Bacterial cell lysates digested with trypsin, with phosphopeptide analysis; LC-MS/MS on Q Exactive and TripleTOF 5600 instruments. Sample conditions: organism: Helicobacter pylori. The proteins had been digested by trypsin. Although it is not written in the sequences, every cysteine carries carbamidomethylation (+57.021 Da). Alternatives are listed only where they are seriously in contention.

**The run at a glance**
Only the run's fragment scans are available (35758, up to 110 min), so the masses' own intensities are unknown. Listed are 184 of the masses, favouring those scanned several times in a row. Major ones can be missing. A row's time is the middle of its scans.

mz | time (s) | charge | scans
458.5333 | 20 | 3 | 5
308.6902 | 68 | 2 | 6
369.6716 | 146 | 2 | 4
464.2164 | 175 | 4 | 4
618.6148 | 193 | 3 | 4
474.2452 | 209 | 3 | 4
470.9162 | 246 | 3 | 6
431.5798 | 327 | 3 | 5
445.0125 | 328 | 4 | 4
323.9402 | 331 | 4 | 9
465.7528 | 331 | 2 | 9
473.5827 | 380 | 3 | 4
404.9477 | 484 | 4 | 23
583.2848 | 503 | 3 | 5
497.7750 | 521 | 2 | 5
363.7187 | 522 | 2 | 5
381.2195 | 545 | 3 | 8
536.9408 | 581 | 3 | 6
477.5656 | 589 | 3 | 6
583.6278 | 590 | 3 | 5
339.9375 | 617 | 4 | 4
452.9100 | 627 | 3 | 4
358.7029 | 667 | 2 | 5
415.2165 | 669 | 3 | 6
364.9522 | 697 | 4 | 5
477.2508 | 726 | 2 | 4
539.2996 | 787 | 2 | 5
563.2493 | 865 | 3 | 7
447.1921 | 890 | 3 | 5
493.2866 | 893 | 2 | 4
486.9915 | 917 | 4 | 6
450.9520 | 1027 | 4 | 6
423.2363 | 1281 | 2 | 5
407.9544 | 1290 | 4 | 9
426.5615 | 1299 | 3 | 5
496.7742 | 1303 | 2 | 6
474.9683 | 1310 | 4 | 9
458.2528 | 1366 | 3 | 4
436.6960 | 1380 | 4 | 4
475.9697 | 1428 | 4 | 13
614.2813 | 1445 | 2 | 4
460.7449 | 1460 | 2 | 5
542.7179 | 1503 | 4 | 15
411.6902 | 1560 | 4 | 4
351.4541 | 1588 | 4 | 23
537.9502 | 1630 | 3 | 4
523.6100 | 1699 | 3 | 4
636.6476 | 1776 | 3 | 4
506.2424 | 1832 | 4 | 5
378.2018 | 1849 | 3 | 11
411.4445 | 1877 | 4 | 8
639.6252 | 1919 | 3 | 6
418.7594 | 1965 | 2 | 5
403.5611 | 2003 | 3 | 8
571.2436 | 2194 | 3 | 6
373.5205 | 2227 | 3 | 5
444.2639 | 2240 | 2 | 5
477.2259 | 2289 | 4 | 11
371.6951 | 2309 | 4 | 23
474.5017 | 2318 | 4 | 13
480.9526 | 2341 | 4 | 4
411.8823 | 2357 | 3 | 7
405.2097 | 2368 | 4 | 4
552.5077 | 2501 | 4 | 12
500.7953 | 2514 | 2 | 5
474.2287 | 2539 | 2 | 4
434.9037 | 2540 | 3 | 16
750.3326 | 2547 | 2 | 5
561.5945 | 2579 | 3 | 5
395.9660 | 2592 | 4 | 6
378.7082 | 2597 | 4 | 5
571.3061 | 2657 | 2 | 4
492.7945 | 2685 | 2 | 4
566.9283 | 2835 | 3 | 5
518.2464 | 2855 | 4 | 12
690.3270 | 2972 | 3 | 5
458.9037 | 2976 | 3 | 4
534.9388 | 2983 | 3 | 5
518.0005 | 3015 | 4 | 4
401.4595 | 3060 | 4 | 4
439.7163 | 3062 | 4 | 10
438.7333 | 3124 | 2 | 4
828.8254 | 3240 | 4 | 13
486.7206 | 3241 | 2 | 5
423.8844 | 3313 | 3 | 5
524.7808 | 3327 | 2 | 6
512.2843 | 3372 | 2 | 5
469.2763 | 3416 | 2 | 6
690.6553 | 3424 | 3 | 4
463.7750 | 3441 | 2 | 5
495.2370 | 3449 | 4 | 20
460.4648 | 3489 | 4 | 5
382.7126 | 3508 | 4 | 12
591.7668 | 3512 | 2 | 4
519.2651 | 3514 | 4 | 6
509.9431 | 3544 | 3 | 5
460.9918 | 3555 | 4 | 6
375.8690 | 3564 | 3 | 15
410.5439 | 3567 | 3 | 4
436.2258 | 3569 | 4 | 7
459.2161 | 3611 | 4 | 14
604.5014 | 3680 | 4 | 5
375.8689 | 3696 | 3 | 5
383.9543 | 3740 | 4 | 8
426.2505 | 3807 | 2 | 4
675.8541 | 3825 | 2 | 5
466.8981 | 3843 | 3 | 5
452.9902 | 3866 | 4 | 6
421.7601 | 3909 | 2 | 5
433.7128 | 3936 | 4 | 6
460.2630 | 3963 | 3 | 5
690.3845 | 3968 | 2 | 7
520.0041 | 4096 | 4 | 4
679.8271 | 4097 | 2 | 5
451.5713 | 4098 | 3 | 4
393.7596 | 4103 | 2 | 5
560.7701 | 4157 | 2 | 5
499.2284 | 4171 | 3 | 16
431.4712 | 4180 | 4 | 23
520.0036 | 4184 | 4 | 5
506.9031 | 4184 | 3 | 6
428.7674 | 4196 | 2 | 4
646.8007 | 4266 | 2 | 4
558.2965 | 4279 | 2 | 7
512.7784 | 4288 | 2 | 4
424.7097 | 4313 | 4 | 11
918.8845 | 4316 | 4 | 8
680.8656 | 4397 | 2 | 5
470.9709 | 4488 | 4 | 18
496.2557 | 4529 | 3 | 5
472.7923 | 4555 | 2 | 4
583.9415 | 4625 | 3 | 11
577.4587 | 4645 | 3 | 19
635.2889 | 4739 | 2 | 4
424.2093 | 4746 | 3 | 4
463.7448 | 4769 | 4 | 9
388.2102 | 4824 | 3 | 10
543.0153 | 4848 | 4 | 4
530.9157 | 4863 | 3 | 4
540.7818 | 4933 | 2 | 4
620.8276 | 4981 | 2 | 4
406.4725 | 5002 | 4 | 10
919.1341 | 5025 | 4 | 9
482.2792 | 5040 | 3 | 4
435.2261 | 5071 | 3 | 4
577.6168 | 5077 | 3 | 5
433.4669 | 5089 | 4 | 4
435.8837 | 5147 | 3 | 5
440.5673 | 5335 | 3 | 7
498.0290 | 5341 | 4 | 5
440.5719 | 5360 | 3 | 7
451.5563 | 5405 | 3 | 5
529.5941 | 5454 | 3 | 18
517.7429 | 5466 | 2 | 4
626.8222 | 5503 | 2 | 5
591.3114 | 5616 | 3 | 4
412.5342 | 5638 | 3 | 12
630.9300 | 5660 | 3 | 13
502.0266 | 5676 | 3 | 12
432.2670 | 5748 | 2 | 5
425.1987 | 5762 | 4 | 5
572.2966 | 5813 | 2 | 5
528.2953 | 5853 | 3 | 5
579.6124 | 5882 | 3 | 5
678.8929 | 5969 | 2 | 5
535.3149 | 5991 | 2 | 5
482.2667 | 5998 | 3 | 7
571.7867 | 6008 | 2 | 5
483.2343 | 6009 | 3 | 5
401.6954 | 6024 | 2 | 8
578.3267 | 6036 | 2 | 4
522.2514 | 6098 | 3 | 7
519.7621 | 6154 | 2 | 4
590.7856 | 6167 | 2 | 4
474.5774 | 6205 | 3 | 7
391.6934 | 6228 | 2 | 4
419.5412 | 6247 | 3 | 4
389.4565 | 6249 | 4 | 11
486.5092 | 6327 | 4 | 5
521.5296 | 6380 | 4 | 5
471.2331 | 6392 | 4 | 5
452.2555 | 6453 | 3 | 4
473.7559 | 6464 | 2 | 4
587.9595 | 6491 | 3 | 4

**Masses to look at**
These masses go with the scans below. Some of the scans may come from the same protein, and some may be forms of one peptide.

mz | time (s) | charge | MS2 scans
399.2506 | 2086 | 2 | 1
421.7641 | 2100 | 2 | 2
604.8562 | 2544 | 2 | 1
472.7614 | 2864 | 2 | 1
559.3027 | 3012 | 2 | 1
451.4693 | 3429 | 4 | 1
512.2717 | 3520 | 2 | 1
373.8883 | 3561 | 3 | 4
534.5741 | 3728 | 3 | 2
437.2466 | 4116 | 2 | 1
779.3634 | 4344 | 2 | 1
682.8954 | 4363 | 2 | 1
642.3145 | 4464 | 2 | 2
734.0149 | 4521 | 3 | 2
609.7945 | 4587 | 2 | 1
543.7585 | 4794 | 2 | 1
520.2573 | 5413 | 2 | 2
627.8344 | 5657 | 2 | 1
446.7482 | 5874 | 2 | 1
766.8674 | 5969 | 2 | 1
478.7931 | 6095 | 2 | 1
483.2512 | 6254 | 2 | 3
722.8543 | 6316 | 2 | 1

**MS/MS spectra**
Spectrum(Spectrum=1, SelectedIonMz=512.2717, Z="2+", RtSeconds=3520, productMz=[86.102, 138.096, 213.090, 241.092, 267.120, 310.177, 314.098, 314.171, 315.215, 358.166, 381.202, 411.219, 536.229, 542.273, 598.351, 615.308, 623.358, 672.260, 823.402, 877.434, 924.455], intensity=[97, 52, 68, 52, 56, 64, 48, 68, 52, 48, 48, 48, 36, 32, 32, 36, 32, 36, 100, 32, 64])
Annotated peaks: y2+ (310.177), y3+ (381.202), y5+ (623.358), y7+ (823.402), y8+ (924.455), b8+ (877.434), int EAL (314.171)
Rank 1: VTEALEAYK, 0.99
Protein: 3,4-dihydroxy-2-butanone 4-phosphate synthase (ribB, O25484)

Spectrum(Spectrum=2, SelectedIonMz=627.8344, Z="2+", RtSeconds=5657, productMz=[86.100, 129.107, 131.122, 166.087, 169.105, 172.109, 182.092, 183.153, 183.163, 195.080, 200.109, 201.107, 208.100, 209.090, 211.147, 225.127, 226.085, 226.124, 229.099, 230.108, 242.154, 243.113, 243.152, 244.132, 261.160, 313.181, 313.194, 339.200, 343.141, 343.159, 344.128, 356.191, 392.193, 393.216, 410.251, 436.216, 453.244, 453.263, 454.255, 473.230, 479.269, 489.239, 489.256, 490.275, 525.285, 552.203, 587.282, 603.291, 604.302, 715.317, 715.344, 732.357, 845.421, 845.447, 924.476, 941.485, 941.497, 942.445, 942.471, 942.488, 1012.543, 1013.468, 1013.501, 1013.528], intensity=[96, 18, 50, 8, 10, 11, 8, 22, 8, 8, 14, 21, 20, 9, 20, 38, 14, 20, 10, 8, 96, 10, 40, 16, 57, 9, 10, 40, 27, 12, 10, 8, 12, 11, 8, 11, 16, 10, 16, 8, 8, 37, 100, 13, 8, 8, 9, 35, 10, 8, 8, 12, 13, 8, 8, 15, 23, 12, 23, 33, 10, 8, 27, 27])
Annotated peaks: y2+ (261.160), y3+ (392.193), y4+ (489.256), y5+ (603.291), y6+ (732.357), y7+ (845.421), y8+ (942.471), y9+ (1013.501), b2+ (242.154), b3+ (313.181), b4+ (410.251), y2-NH3+ (244.132), y6-NH3+ (715.317), b2-NH3+ (225.127), b4-NH3+ (393.216), b8-H2O+ (845.447), int NPM (343.141), y5+ 13C (604.302)
Rank 1: IQAPLQ[Deamidated]NPMNK, 0.60; alternatively IQAPLQN[Deamidated]PMNK, 0.35
Too few site-determining ions to place the modification firmly.
Protein: Polyisoprenoid-binding protein (HK440_07125, A0A0J8GYW4)

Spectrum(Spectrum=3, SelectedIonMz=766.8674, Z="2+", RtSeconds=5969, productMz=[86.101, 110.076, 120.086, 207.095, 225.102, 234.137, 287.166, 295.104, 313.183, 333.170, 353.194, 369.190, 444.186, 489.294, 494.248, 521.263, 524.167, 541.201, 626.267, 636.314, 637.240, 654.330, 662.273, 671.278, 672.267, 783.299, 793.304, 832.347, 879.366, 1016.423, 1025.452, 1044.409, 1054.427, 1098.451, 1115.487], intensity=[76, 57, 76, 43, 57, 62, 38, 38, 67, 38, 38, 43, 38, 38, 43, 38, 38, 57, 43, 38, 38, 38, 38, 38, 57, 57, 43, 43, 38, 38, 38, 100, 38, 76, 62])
Annotated peaks: y2+ (234.137), y5+ (489.294), b5+ (541.201), b7+ (783.299), b9+ (1044.409), b10+ (1115.487), y3-H2O+ (287.166), b5-NH3+ (524.167), b6-NH3+ (637.240), b8-H2O+ (879.366), b10-NH3+ (1098.451), a9+ (1016.423)
Rank 1: NSSDHLENFAIASK, 0.90
Protein: RNA polymerase factor sigma-54 (HGK51_03485, A0ABD7CC26)

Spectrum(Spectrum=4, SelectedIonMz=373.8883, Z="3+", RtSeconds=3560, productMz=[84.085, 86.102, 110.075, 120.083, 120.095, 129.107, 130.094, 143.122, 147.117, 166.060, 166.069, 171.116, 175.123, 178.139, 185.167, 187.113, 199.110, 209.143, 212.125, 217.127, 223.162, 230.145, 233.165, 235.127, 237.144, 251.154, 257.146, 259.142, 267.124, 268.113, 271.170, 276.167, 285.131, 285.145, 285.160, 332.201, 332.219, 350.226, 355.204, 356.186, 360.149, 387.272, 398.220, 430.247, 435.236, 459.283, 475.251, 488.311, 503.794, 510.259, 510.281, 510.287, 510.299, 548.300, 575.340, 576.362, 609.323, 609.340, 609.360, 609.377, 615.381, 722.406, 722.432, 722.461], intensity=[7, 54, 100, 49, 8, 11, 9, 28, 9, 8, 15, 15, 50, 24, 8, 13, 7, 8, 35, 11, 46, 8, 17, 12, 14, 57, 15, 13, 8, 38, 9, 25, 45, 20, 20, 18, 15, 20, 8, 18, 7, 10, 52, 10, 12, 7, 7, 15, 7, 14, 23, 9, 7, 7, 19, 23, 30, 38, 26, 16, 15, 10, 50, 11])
Annotated peaks: y1+ (175.123), y2+ (276.167), y3++ (187.113), y4+ (510.281), y5+ (609.340), y6+ (722.432), y7++ (430.247), y8++ (503.794), b3+ (398.220), y2-NH3+ (259.142), y3-H2O+ (355.204), y3-NH3+ (356.186), a2+ (233.165), int VHPT (435.236), imm. F (120.083)
Rank 1: LFHLVHPTR, 0.99
Protein: Pantothenate synthetase (panC, A0A7K1NZE0)

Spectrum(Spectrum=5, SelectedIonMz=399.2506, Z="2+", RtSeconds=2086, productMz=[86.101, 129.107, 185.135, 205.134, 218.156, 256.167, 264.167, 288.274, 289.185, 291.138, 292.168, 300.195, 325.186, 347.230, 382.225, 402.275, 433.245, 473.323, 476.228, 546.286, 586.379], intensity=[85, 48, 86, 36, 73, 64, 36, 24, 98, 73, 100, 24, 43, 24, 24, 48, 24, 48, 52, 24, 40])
Annotated peaks: y2+ (218.156), y3+ (289.185), y4+ (402.275), y5+ (473.323), y6+ (586.379), b3+ (325.186), int ALA (256.167)
Rank 1: NPIALAAK, 0.99
Protein: Uncharacterized protein (EC574_03590, A0A438ZKY1)

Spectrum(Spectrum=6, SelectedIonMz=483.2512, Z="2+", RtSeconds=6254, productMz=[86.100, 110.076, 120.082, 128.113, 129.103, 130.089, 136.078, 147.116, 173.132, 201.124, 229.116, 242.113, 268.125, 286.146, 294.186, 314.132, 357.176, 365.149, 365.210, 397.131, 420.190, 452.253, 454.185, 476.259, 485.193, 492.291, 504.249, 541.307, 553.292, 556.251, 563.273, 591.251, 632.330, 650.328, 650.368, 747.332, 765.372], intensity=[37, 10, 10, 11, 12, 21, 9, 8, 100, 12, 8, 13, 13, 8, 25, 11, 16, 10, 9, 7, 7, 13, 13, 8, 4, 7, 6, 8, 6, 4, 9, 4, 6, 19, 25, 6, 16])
Annotated peaks: y1+ (147.116), y2+ (294.186), y3+ (365.210), y4+ (452.253), y5+ (553.292), y6+ (650.368), y7+ (765.372), b2+ (201.124), y1-H2O+ (129.103), y1-NH3+ (130.089), y6-H2O+ (632.330), a2+ (173.132), int ID (229.116), int PTS-H2O (268.125), int PTS (286.146), int DPT (314.132), int PTSA (357.176), int PTSAF (504.249), imm. F (120.082)
Rank 1: SIDPTSAFK, 0.99
Protein: tRNA dimethylallyltransferase (miaA, A0AAE7APZ6)

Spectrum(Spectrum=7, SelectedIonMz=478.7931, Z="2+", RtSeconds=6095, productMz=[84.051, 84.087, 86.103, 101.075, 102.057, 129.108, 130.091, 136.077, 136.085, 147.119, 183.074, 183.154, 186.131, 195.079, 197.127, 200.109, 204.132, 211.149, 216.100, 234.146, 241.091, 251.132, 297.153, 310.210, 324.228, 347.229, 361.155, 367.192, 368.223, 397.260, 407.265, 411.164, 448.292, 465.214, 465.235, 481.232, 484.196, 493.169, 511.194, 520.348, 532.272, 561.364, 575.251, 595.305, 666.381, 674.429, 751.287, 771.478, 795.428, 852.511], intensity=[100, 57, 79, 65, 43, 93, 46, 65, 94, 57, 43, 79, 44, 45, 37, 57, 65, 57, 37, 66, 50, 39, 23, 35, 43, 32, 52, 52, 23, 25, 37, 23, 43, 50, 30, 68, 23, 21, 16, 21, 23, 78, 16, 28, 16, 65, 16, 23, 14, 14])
Annotated peaks: y2+ (234.146), y3+ (347.229), y4+ (448.292), y5+ (561.364), y6+ (674.429), y7+ (771.478), y1-NH3+ (130.091)
Rank 1: NAPLITLSK, 0.99
Protein: Holo-[acyl-carrier-protein] synthase (acpS, O25488)

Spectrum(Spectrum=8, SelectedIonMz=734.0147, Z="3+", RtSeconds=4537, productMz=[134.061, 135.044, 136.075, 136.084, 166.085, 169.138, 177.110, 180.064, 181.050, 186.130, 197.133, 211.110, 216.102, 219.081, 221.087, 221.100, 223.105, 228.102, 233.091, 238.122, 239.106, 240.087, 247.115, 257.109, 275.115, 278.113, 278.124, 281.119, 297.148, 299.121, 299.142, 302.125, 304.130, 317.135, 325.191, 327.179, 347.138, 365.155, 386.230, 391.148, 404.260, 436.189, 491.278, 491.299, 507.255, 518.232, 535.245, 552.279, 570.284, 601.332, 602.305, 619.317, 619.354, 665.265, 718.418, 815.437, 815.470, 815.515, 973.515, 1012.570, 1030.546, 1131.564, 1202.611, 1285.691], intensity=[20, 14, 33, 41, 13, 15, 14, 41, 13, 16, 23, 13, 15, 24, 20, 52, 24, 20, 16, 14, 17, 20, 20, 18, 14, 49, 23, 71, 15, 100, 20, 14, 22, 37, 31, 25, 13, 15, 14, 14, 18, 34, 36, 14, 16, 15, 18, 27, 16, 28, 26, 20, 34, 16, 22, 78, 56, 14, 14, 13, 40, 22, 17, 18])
Annotated peaks: no ion series assigned
Rank 1: unassigned

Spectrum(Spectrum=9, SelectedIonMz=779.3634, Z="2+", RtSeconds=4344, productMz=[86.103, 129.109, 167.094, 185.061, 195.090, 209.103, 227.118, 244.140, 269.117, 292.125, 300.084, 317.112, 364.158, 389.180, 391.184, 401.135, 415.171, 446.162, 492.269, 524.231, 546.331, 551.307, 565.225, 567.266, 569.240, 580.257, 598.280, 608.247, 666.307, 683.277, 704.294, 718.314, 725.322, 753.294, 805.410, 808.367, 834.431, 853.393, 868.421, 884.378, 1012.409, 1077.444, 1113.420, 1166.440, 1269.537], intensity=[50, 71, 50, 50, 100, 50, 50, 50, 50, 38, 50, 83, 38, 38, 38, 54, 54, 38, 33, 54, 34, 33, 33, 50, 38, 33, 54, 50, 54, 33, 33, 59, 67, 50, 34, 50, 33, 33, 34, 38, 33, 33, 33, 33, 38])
Annotated peaks: y5+ (546.331), y7+ (805.410), b3+ (317.112), b4+ (446.162), b7+ (753.294), b8+ (884.378), b9+ (1012.409), b10+ (1113.420), b2-NH3+ (185.061), b3-NH3+ (300.084), a7+ (725.322)
Rank 1: SNDELGHMQTAINK, 0.90
Protein: a variant or close relative of Methyl-accepting chemotaxis protein (F7218_01865, A0A7K1NZI7)

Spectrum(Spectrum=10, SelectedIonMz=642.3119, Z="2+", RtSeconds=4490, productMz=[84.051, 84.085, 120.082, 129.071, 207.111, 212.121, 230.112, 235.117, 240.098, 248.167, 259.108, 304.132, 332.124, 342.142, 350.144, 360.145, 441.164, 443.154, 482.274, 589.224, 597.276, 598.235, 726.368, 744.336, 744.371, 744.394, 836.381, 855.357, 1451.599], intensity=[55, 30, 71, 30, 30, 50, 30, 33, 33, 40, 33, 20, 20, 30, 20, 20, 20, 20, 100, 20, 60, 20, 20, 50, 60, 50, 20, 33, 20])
Annotated peaks: no ion series assigned
Rank 1: not identified

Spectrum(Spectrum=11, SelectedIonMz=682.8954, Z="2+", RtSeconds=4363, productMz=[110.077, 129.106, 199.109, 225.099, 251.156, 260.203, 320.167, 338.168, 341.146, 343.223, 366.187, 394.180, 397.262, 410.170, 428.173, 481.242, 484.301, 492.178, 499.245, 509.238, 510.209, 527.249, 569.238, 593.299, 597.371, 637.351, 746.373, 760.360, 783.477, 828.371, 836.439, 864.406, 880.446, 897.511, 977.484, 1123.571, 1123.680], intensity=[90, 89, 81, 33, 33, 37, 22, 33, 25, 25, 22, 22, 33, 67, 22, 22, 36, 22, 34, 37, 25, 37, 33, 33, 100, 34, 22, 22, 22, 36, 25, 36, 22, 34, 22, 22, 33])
Annotated peaks: y2+ (260.203), y3+ (397.262), y4+ (484.301), y5+ (597.371), y7+ (783.477), y8+ (897.511), y10+ (1123.571), y1-H2O+ (129.106), int PEN (341.146), int PENS (428.173), int PENSV (527.249)
Rank 1: KIPENSVISHLK, 0.99
Protein: DNA polymerase III subunit gamma/tau (dnaX, A0A7K1P1D1)

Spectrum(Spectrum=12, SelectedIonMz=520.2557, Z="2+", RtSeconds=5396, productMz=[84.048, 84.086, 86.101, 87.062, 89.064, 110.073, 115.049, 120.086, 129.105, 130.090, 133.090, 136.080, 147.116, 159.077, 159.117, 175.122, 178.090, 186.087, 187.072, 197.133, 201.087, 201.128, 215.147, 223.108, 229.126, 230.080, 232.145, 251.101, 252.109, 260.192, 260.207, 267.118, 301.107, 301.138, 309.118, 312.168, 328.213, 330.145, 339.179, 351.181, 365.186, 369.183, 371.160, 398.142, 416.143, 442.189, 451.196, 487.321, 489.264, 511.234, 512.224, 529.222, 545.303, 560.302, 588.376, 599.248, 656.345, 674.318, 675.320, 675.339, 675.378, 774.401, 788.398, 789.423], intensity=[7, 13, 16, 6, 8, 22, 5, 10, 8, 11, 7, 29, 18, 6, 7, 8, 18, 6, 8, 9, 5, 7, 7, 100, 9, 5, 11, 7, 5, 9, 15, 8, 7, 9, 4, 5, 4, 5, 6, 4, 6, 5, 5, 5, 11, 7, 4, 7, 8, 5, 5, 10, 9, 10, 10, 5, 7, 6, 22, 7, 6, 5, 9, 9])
Annotated peaks: no ion series assigned
Rank 1: unidentified

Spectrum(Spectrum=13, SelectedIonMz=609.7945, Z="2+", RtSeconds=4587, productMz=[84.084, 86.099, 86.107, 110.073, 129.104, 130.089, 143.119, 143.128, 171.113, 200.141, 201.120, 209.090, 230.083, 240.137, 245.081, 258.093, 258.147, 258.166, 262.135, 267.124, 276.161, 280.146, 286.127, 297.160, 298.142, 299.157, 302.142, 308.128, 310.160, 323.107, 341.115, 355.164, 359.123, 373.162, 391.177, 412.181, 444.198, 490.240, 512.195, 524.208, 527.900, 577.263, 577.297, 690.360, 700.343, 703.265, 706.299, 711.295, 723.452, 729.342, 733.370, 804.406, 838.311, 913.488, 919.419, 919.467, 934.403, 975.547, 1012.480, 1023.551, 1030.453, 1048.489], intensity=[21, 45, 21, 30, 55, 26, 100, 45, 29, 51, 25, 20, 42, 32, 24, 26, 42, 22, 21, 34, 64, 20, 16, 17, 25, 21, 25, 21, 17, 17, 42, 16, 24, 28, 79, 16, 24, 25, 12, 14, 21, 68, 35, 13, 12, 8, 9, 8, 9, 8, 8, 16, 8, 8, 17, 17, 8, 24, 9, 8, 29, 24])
Annotated peaks: y2+ (276.161), y3+ (391.177), y4+ (490.240), y5+ (577.297), y6+ (690.360), y7+ (804.406), y8+ (919.419), y9+ (1048.489), b2+ (171.113), b7+ (729.342), y1-H2O+ (129.104), y1-NH3+ (130.089), y2-H2O+ (258.147), y3-H2O+ (373.162), y5-H2O++ (280.146), y9-H2O+ (1030.453), b5-NH3+ (512.195), a2+ (143.119), int EDN (359.123), imm. L/I (86.099)
Rank 1: GIEDNISVDEK, 0.99
Protein: Fructose-bisphosphate aldolase (fba, P56109)

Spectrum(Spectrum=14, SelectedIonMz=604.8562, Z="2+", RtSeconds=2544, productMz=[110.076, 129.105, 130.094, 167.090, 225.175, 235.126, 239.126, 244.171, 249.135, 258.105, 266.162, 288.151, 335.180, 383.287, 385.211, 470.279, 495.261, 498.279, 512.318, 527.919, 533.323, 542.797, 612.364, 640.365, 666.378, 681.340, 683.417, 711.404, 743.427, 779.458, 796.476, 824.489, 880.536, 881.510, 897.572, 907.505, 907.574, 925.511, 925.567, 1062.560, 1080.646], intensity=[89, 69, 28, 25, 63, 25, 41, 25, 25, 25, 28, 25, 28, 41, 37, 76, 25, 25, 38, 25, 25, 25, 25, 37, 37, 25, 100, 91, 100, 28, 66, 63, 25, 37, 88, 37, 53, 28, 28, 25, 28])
Annotated peaks: y3+ (385.211), y8++ (470.279), b3+ (383.287), b4+ (512.318), b5+ (640.365), b6+ (711.404), b7+ (824.489), b8+ (925.567), b9+ (1062.560), y2-H2O+ (266.162), b8-H2O+ (907.505), a6+ (683.417)
Rank 1: RLLEQALTHK, 0.99
Protein: Ribonuclease 3 (rnc, P56118)

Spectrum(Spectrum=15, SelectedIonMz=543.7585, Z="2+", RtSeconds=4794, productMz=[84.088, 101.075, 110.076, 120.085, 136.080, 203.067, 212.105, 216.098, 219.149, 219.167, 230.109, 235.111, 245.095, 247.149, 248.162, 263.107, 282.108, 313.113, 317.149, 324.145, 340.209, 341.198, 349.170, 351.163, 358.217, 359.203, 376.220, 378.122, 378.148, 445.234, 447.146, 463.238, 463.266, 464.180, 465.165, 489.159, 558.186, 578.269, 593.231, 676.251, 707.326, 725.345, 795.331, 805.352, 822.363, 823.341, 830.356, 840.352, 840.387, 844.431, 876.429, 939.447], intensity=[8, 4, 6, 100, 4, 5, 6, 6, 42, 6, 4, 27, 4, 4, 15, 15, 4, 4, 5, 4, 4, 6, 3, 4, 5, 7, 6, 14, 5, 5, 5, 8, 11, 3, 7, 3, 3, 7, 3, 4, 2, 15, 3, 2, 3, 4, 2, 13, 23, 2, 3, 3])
Annotated peaks: y2+ (248.162), y3+ (376.220), y4+ (463.238), y5+ (578.269), y6+ (725.345), y7+ (840.387), y8+ (939.447), b2+ (247.149), y3-H2O+ (358.217), y3-NH3+ (359.203), y4-H2O+ (445.234), y6-H2O+ (707.326), y7-NH3+ (823.341), b7-NH3+ (822.363), a1+ (120.085), a2+ (219.149), int DS (203.067), int SQ (216.098), int DF-CO (235.111), int DF (263.107), int SQT (317.149), int DFDS (465.165)
Rank 1: FVDFDSQTK, 0.99
Protein: DNA polymerase III subunit gamma/tau (dnaX, A0A7K1P1D1)

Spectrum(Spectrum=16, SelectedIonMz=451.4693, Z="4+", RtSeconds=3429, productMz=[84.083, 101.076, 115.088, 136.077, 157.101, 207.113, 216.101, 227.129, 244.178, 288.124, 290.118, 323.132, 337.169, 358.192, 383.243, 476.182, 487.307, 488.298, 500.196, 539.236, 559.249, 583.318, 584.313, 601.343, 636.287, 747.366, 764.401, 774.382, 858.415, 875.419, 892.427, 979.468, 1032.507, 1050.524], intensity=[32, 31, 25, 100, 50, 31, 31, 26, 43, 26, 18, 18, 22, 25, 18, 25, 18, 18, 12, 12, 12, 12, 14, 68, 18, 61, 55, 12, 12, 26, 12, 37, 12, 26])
Annotated peaks: y4+ (487.307), y5+ (601.343), y6+ (764.401), y8+ (979.468), y9+ (1050.524), b2+ (157.101), y3-NH3+ (383.243), y5-H2O+ (583.318), y5-NH3+ (584.313), y6-NH3+ (747.366), y7-NH3+ (875.419), y9-H2O+ (1032.507), int SQ (216.101), int SMA (290.118), imm. K-NH3 (84.083), imm. Y (136.077)
Rank 1: VGAYGSSMASQYNSRPK, 0.90
Protein: Diaminopimelate decarboxylase (lysA, B4XMC6)

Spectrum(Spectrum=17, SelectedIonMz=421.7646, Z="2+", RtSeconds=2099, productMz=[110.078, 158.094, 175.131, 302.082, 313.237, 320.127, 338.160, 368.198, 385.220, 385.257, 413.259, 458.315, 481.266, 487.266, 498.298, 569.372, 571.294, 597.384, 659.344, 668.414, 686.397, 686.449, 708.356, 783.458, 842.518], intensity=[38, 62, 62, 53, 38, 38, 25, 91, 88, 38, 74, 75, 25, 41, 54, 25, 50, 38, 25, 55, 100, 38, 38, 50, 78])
Annotated peaks: y4+ (458.315), y6+ (686.397), b3+ (385.220), b4+ (498.298), b5+ (597.384), b6+ (668.414), y1-NH3+ (158.094), b3-NH3+ (368.198), b4-NH3+ (481.266), a5+ (569.372), precursor-NH3++ (413.259), precursor+ (842.518)
Rank 1: RLDLVAR, 0.99
Protein: Campylobacter invasion antigen D C-terminal domain-containing protein (BIZ48_00230, A0A1Q9JB26)

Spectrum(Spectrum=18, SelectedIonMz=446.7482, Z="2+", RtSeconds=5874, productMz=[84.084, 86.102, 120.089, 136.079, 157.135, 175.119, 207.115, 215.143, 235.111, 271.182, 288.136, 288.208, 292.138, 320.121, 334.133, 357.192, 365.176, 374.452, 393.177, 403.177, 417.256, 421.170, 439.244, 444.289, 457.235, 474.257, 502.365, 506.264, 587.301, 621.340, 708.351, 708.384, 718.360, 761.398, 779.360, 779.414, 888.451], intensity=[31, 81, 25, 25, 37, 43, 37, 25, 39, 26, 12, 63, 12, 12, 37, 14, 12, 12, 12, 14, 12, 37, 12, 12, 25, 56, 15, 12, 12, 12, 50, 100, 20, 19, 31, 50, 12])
Annotated peaks: y1+ (175.119), y2+ (288.208), y3+ (417.256), y4+ (474.257), y5+ (621.340), y6+ (708.351), y7+ (779.414), b7+ (718.360), y2-NH3+ (271.182), y4-NH3+ (457.235), y7-H2O+ (761.398), b6-H2O+ (587.301), a2+ (157.135), int SF-CO (207.115), int SF (235.111), int SFGE (421.170)
Rank 1: IASFGEIR, 0.99
Protein: Zinc metalloprotease (BB413_02840, A0A2A6XE53)

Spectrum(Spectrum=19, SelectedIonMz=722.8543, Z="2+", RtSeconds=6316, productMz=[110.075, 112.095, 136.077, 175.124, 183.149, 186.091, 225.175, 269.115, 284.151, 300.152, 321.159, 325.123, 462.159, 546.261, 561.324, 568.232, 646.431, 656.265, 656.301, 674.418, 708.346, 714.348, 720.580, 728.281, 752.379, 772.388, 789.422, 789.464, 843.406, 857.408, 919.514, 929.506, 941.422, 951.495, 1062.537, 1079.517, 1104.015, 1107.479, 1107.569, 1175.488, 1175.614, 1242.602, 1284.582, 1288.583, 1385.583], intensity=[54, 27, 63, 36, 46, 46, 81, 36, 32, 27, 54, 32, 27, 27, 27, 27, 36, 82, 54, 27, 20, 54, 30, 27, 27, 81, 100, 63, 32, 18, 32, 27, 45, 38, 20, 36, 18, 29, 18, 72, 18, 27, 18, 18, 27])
Annotated peaks: y1+ (175.124), y5+ (656.265), y8+ (941.422), y10+ (1175.488), y11+ (1288.583), b5+ (561.324), b6+ (674.418), b7+ (789.422), y2-NH3+ (321.159), y4-NH3+ (568.232), b7-NH3+ (772.388), b8-NH3+ (843.406), b9-H2O+ (929.506), precursor-NH3++ (714.348), int IDA (300.152), imm. Y (136.077)
Rank 1: RLAYGIDASCYR, 0.99
Protein: D-lactate dehydrogenase (cytochrome) (EGV97_01930, A0A4Y4XJH9)

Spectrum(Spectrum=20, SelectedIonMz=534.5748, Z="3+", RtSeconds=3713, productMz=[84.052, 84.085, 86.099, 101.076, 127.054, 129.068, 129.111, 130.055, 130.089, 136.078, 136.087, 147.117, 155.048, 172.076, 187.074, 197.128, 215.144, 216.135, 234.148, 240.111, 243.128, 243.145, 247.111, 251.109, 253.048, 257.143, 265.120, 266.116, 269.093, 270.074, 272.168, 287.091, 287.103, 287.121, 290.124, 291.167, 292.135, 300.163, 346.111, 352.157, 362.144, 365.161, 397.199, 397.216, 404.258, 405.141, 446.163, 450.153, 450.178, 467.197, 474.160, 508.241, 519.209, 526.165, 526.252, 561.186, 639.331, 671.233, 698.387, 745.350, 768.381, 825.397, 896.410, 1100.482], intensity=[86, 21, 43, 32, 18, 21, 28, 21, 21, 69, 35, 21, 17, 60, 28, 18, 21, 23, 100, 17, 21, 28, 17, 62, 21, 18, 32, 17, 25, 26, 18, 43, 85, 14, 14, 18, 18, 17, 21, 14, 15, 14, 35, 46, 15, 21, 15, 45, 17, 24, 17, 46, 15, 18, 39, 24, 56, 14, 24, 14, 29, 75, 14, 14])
Annotated peaks: y1+ (147.117), y2+ (234.148), y3+ (397.216), y4+ (526.252), y5+ (639.331), y6+ (768.381), y7+ (825.397), y8+ (896.410), b2+ (172.076), b3+ (287.103), b4+ (450.153), y1-NH3+ (130.089), y2-H2O+ (216.135), y4-H2O+ (508.241), b2-NH3+ (155.048), b3-H2O+ (269.093), b3-NH3+ (270.074), b5-NH3+ (561.186), int AG (129.068), int GE (187.074), int YQ (292.135), imm. L/I (86.099), imm. Y (136.078)
Rank 1: NGDYQQAGEIEYSK, 0.99
Protein: Chaperone protein ClpB (clpB, P71404)

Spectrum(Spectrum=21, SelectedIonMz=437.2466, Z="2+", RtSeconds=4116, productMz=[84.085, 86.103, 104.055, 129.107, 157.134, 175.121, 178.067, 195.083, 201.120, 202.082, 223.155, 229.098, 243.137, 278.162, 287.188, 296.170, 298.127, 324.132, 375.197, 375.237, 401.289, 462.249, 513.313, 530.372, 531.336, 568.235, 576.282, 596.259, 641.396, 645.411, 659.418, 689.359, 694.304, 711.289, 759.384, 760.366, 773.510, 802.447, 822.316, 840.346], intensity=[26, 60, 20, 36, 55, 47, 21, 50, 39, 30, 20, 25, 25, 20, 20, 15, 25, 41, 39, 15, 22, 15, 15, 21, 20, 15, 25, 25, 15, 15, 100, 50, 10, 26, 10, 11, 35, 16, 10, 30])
Annotated peaks: y2+ (278.162), y3+ (375.197), y4+ (462.249), y5+ (576.282), y6+ (689.359), y7+ (802.447), a2+ (157.134), imm. M (104.055)
Rank 1: ALLNSPMK, 0.99
Protein: Periplasmic protein (RGC63_02140, A0AAW9KMT8)

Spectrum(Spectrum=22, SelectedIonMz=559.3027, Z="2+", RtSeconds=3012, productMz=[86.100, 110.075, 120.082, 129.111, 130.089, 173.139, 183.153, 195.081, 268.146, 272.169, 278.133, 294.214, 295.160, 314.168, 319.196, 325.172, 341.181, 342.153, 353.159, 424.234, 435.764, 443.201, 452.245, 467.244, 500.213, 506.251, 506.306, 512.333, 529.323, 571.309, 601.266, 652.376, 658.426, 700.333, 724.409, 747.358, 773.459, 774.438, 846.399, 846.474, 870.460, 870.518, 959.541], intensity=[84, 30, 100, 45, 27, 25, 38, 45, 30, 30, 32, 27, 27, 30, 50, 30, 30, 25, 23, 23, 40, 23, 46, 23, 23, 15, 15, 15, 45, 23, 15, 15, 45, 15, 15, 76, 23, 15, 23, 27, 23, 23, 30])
Annotated peaks: y4+ (452.245), y5++ (295.160), y7+ (747.358), y8+ (846.474), y9+ (959.541), b3+ (272.169), b6+ (529.323), b9+ (870.460), y1-NH3+ (130.089), y5-H2O+ (571.309), int SAHG (353.159), imm. L/I (86.100), imm. H (110.075), imm. F (120.082)
Rank 1: ASIVSAHGFTK, 0.99
Protein: Ribonuclease 3 (rnc, P56118)

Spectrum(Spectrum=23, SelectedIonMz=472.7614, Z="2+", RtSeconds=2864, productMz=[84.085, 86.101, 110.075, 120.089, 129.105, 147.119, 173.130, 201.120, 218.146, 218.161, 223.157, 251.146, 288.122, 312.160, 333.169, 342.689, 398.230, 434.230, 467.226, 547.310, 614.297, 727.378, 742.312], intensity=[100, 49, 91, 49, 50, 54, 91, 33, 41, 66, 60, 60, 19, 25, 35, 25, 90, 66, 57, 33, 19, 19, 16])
Annotated peaks: y2+ (218.146), y3+ (333.169), y4+ (434.230), y5+ (547.310), y6++ (342.689), b3+ (398.230), b6+ (727.378), y1-H2O+ (129.105), y2-NH3+ (201.120), int TDA (288.122), int HITD (467.226)
Rank 1: FIHITDAK, 0.99
Protein: Periplasmic protein (HGK51_02730, A0ABD7CCC4)

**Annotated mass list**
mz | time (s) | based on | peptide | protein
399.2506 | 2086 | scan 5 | NPIALAAK | Uncharacterized protein (A0A438ZKY1)
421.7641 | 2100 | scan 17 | RLDLVAR | Campylobacter invasion antigen D C-terminal domain-containing protein (A0A1Q9JB26)
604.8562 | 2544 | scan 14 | RLLEQALTHK | rnc
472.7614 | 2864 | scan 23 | FIHITDAK | Periplasmic protein (A0ABD7CCC4)
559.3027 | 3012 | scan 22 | ASIVSAHGFTK | rnc
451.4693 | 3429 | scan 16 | VGAYGSSMASQYNSRPK | lysA
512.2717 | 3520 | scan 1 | VTEALEAYK | ribB
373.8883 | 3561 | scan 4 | LFHLVHPTR | panC
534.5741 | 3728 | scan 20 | NGDYQQAGEIEYSK | clpB
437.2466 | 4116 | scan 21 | ALLNSPMK | Periplasmic protein (A0AAW9KMT8)
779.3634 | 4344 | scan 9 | SNDELGHMQTAINK | a variant or close relative of Methyl-accepting chemotaxis protein (A0A7K1NZI7)
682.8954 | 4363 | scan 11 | KIPENSVISHLK | dnaX
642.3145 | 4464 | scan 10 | not assigned | -
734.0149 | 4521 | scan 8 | not assigned | -
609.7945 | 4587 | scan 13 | GIEDNISVDEK | fba
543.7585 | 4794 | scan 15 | FVDFDSQTK | dnaX
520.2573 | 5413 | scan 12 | not assigned | -
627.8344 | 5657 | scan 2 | IQAPLQ[Deamidated]NPMNK (site uncertain) | Polyisoprenoid-binding protein (A0A0J8GYW4)
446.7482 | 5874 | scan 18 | IASFGEIR | Zinc metalloprotease (A0A2A6XE53)
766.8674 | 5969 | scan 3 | NSSDHLENFAIASK | RNA polymerase factor sigma-54 (A0ABD7CC26)
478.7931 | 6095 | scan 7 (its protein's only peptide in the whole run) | NAPLITLSK | acpS (rests on one peptide)
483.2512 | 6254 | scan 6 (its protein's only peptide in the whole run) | SIDPTSAFK | miaA (rests on one peptide)
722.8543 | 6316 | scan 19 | RLAYGIDASCYR | D-lactate dehydrogenase (cytochrome) (A0A4Y4XJH9)

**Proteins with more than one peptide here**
- Scans 11 and 15: 2 peptides of DNA polymerase III subunit gamma/tau (dnaX, A0A7K1P1D1). These scans cover residues 175-186 and 425-433 of its 558 residues.
- Scans 14 and 22: 2 peptides of Ribonuclease 3 (rnc, P56118). These scans cover residues 33-42 and 86-96 of its 239 residues.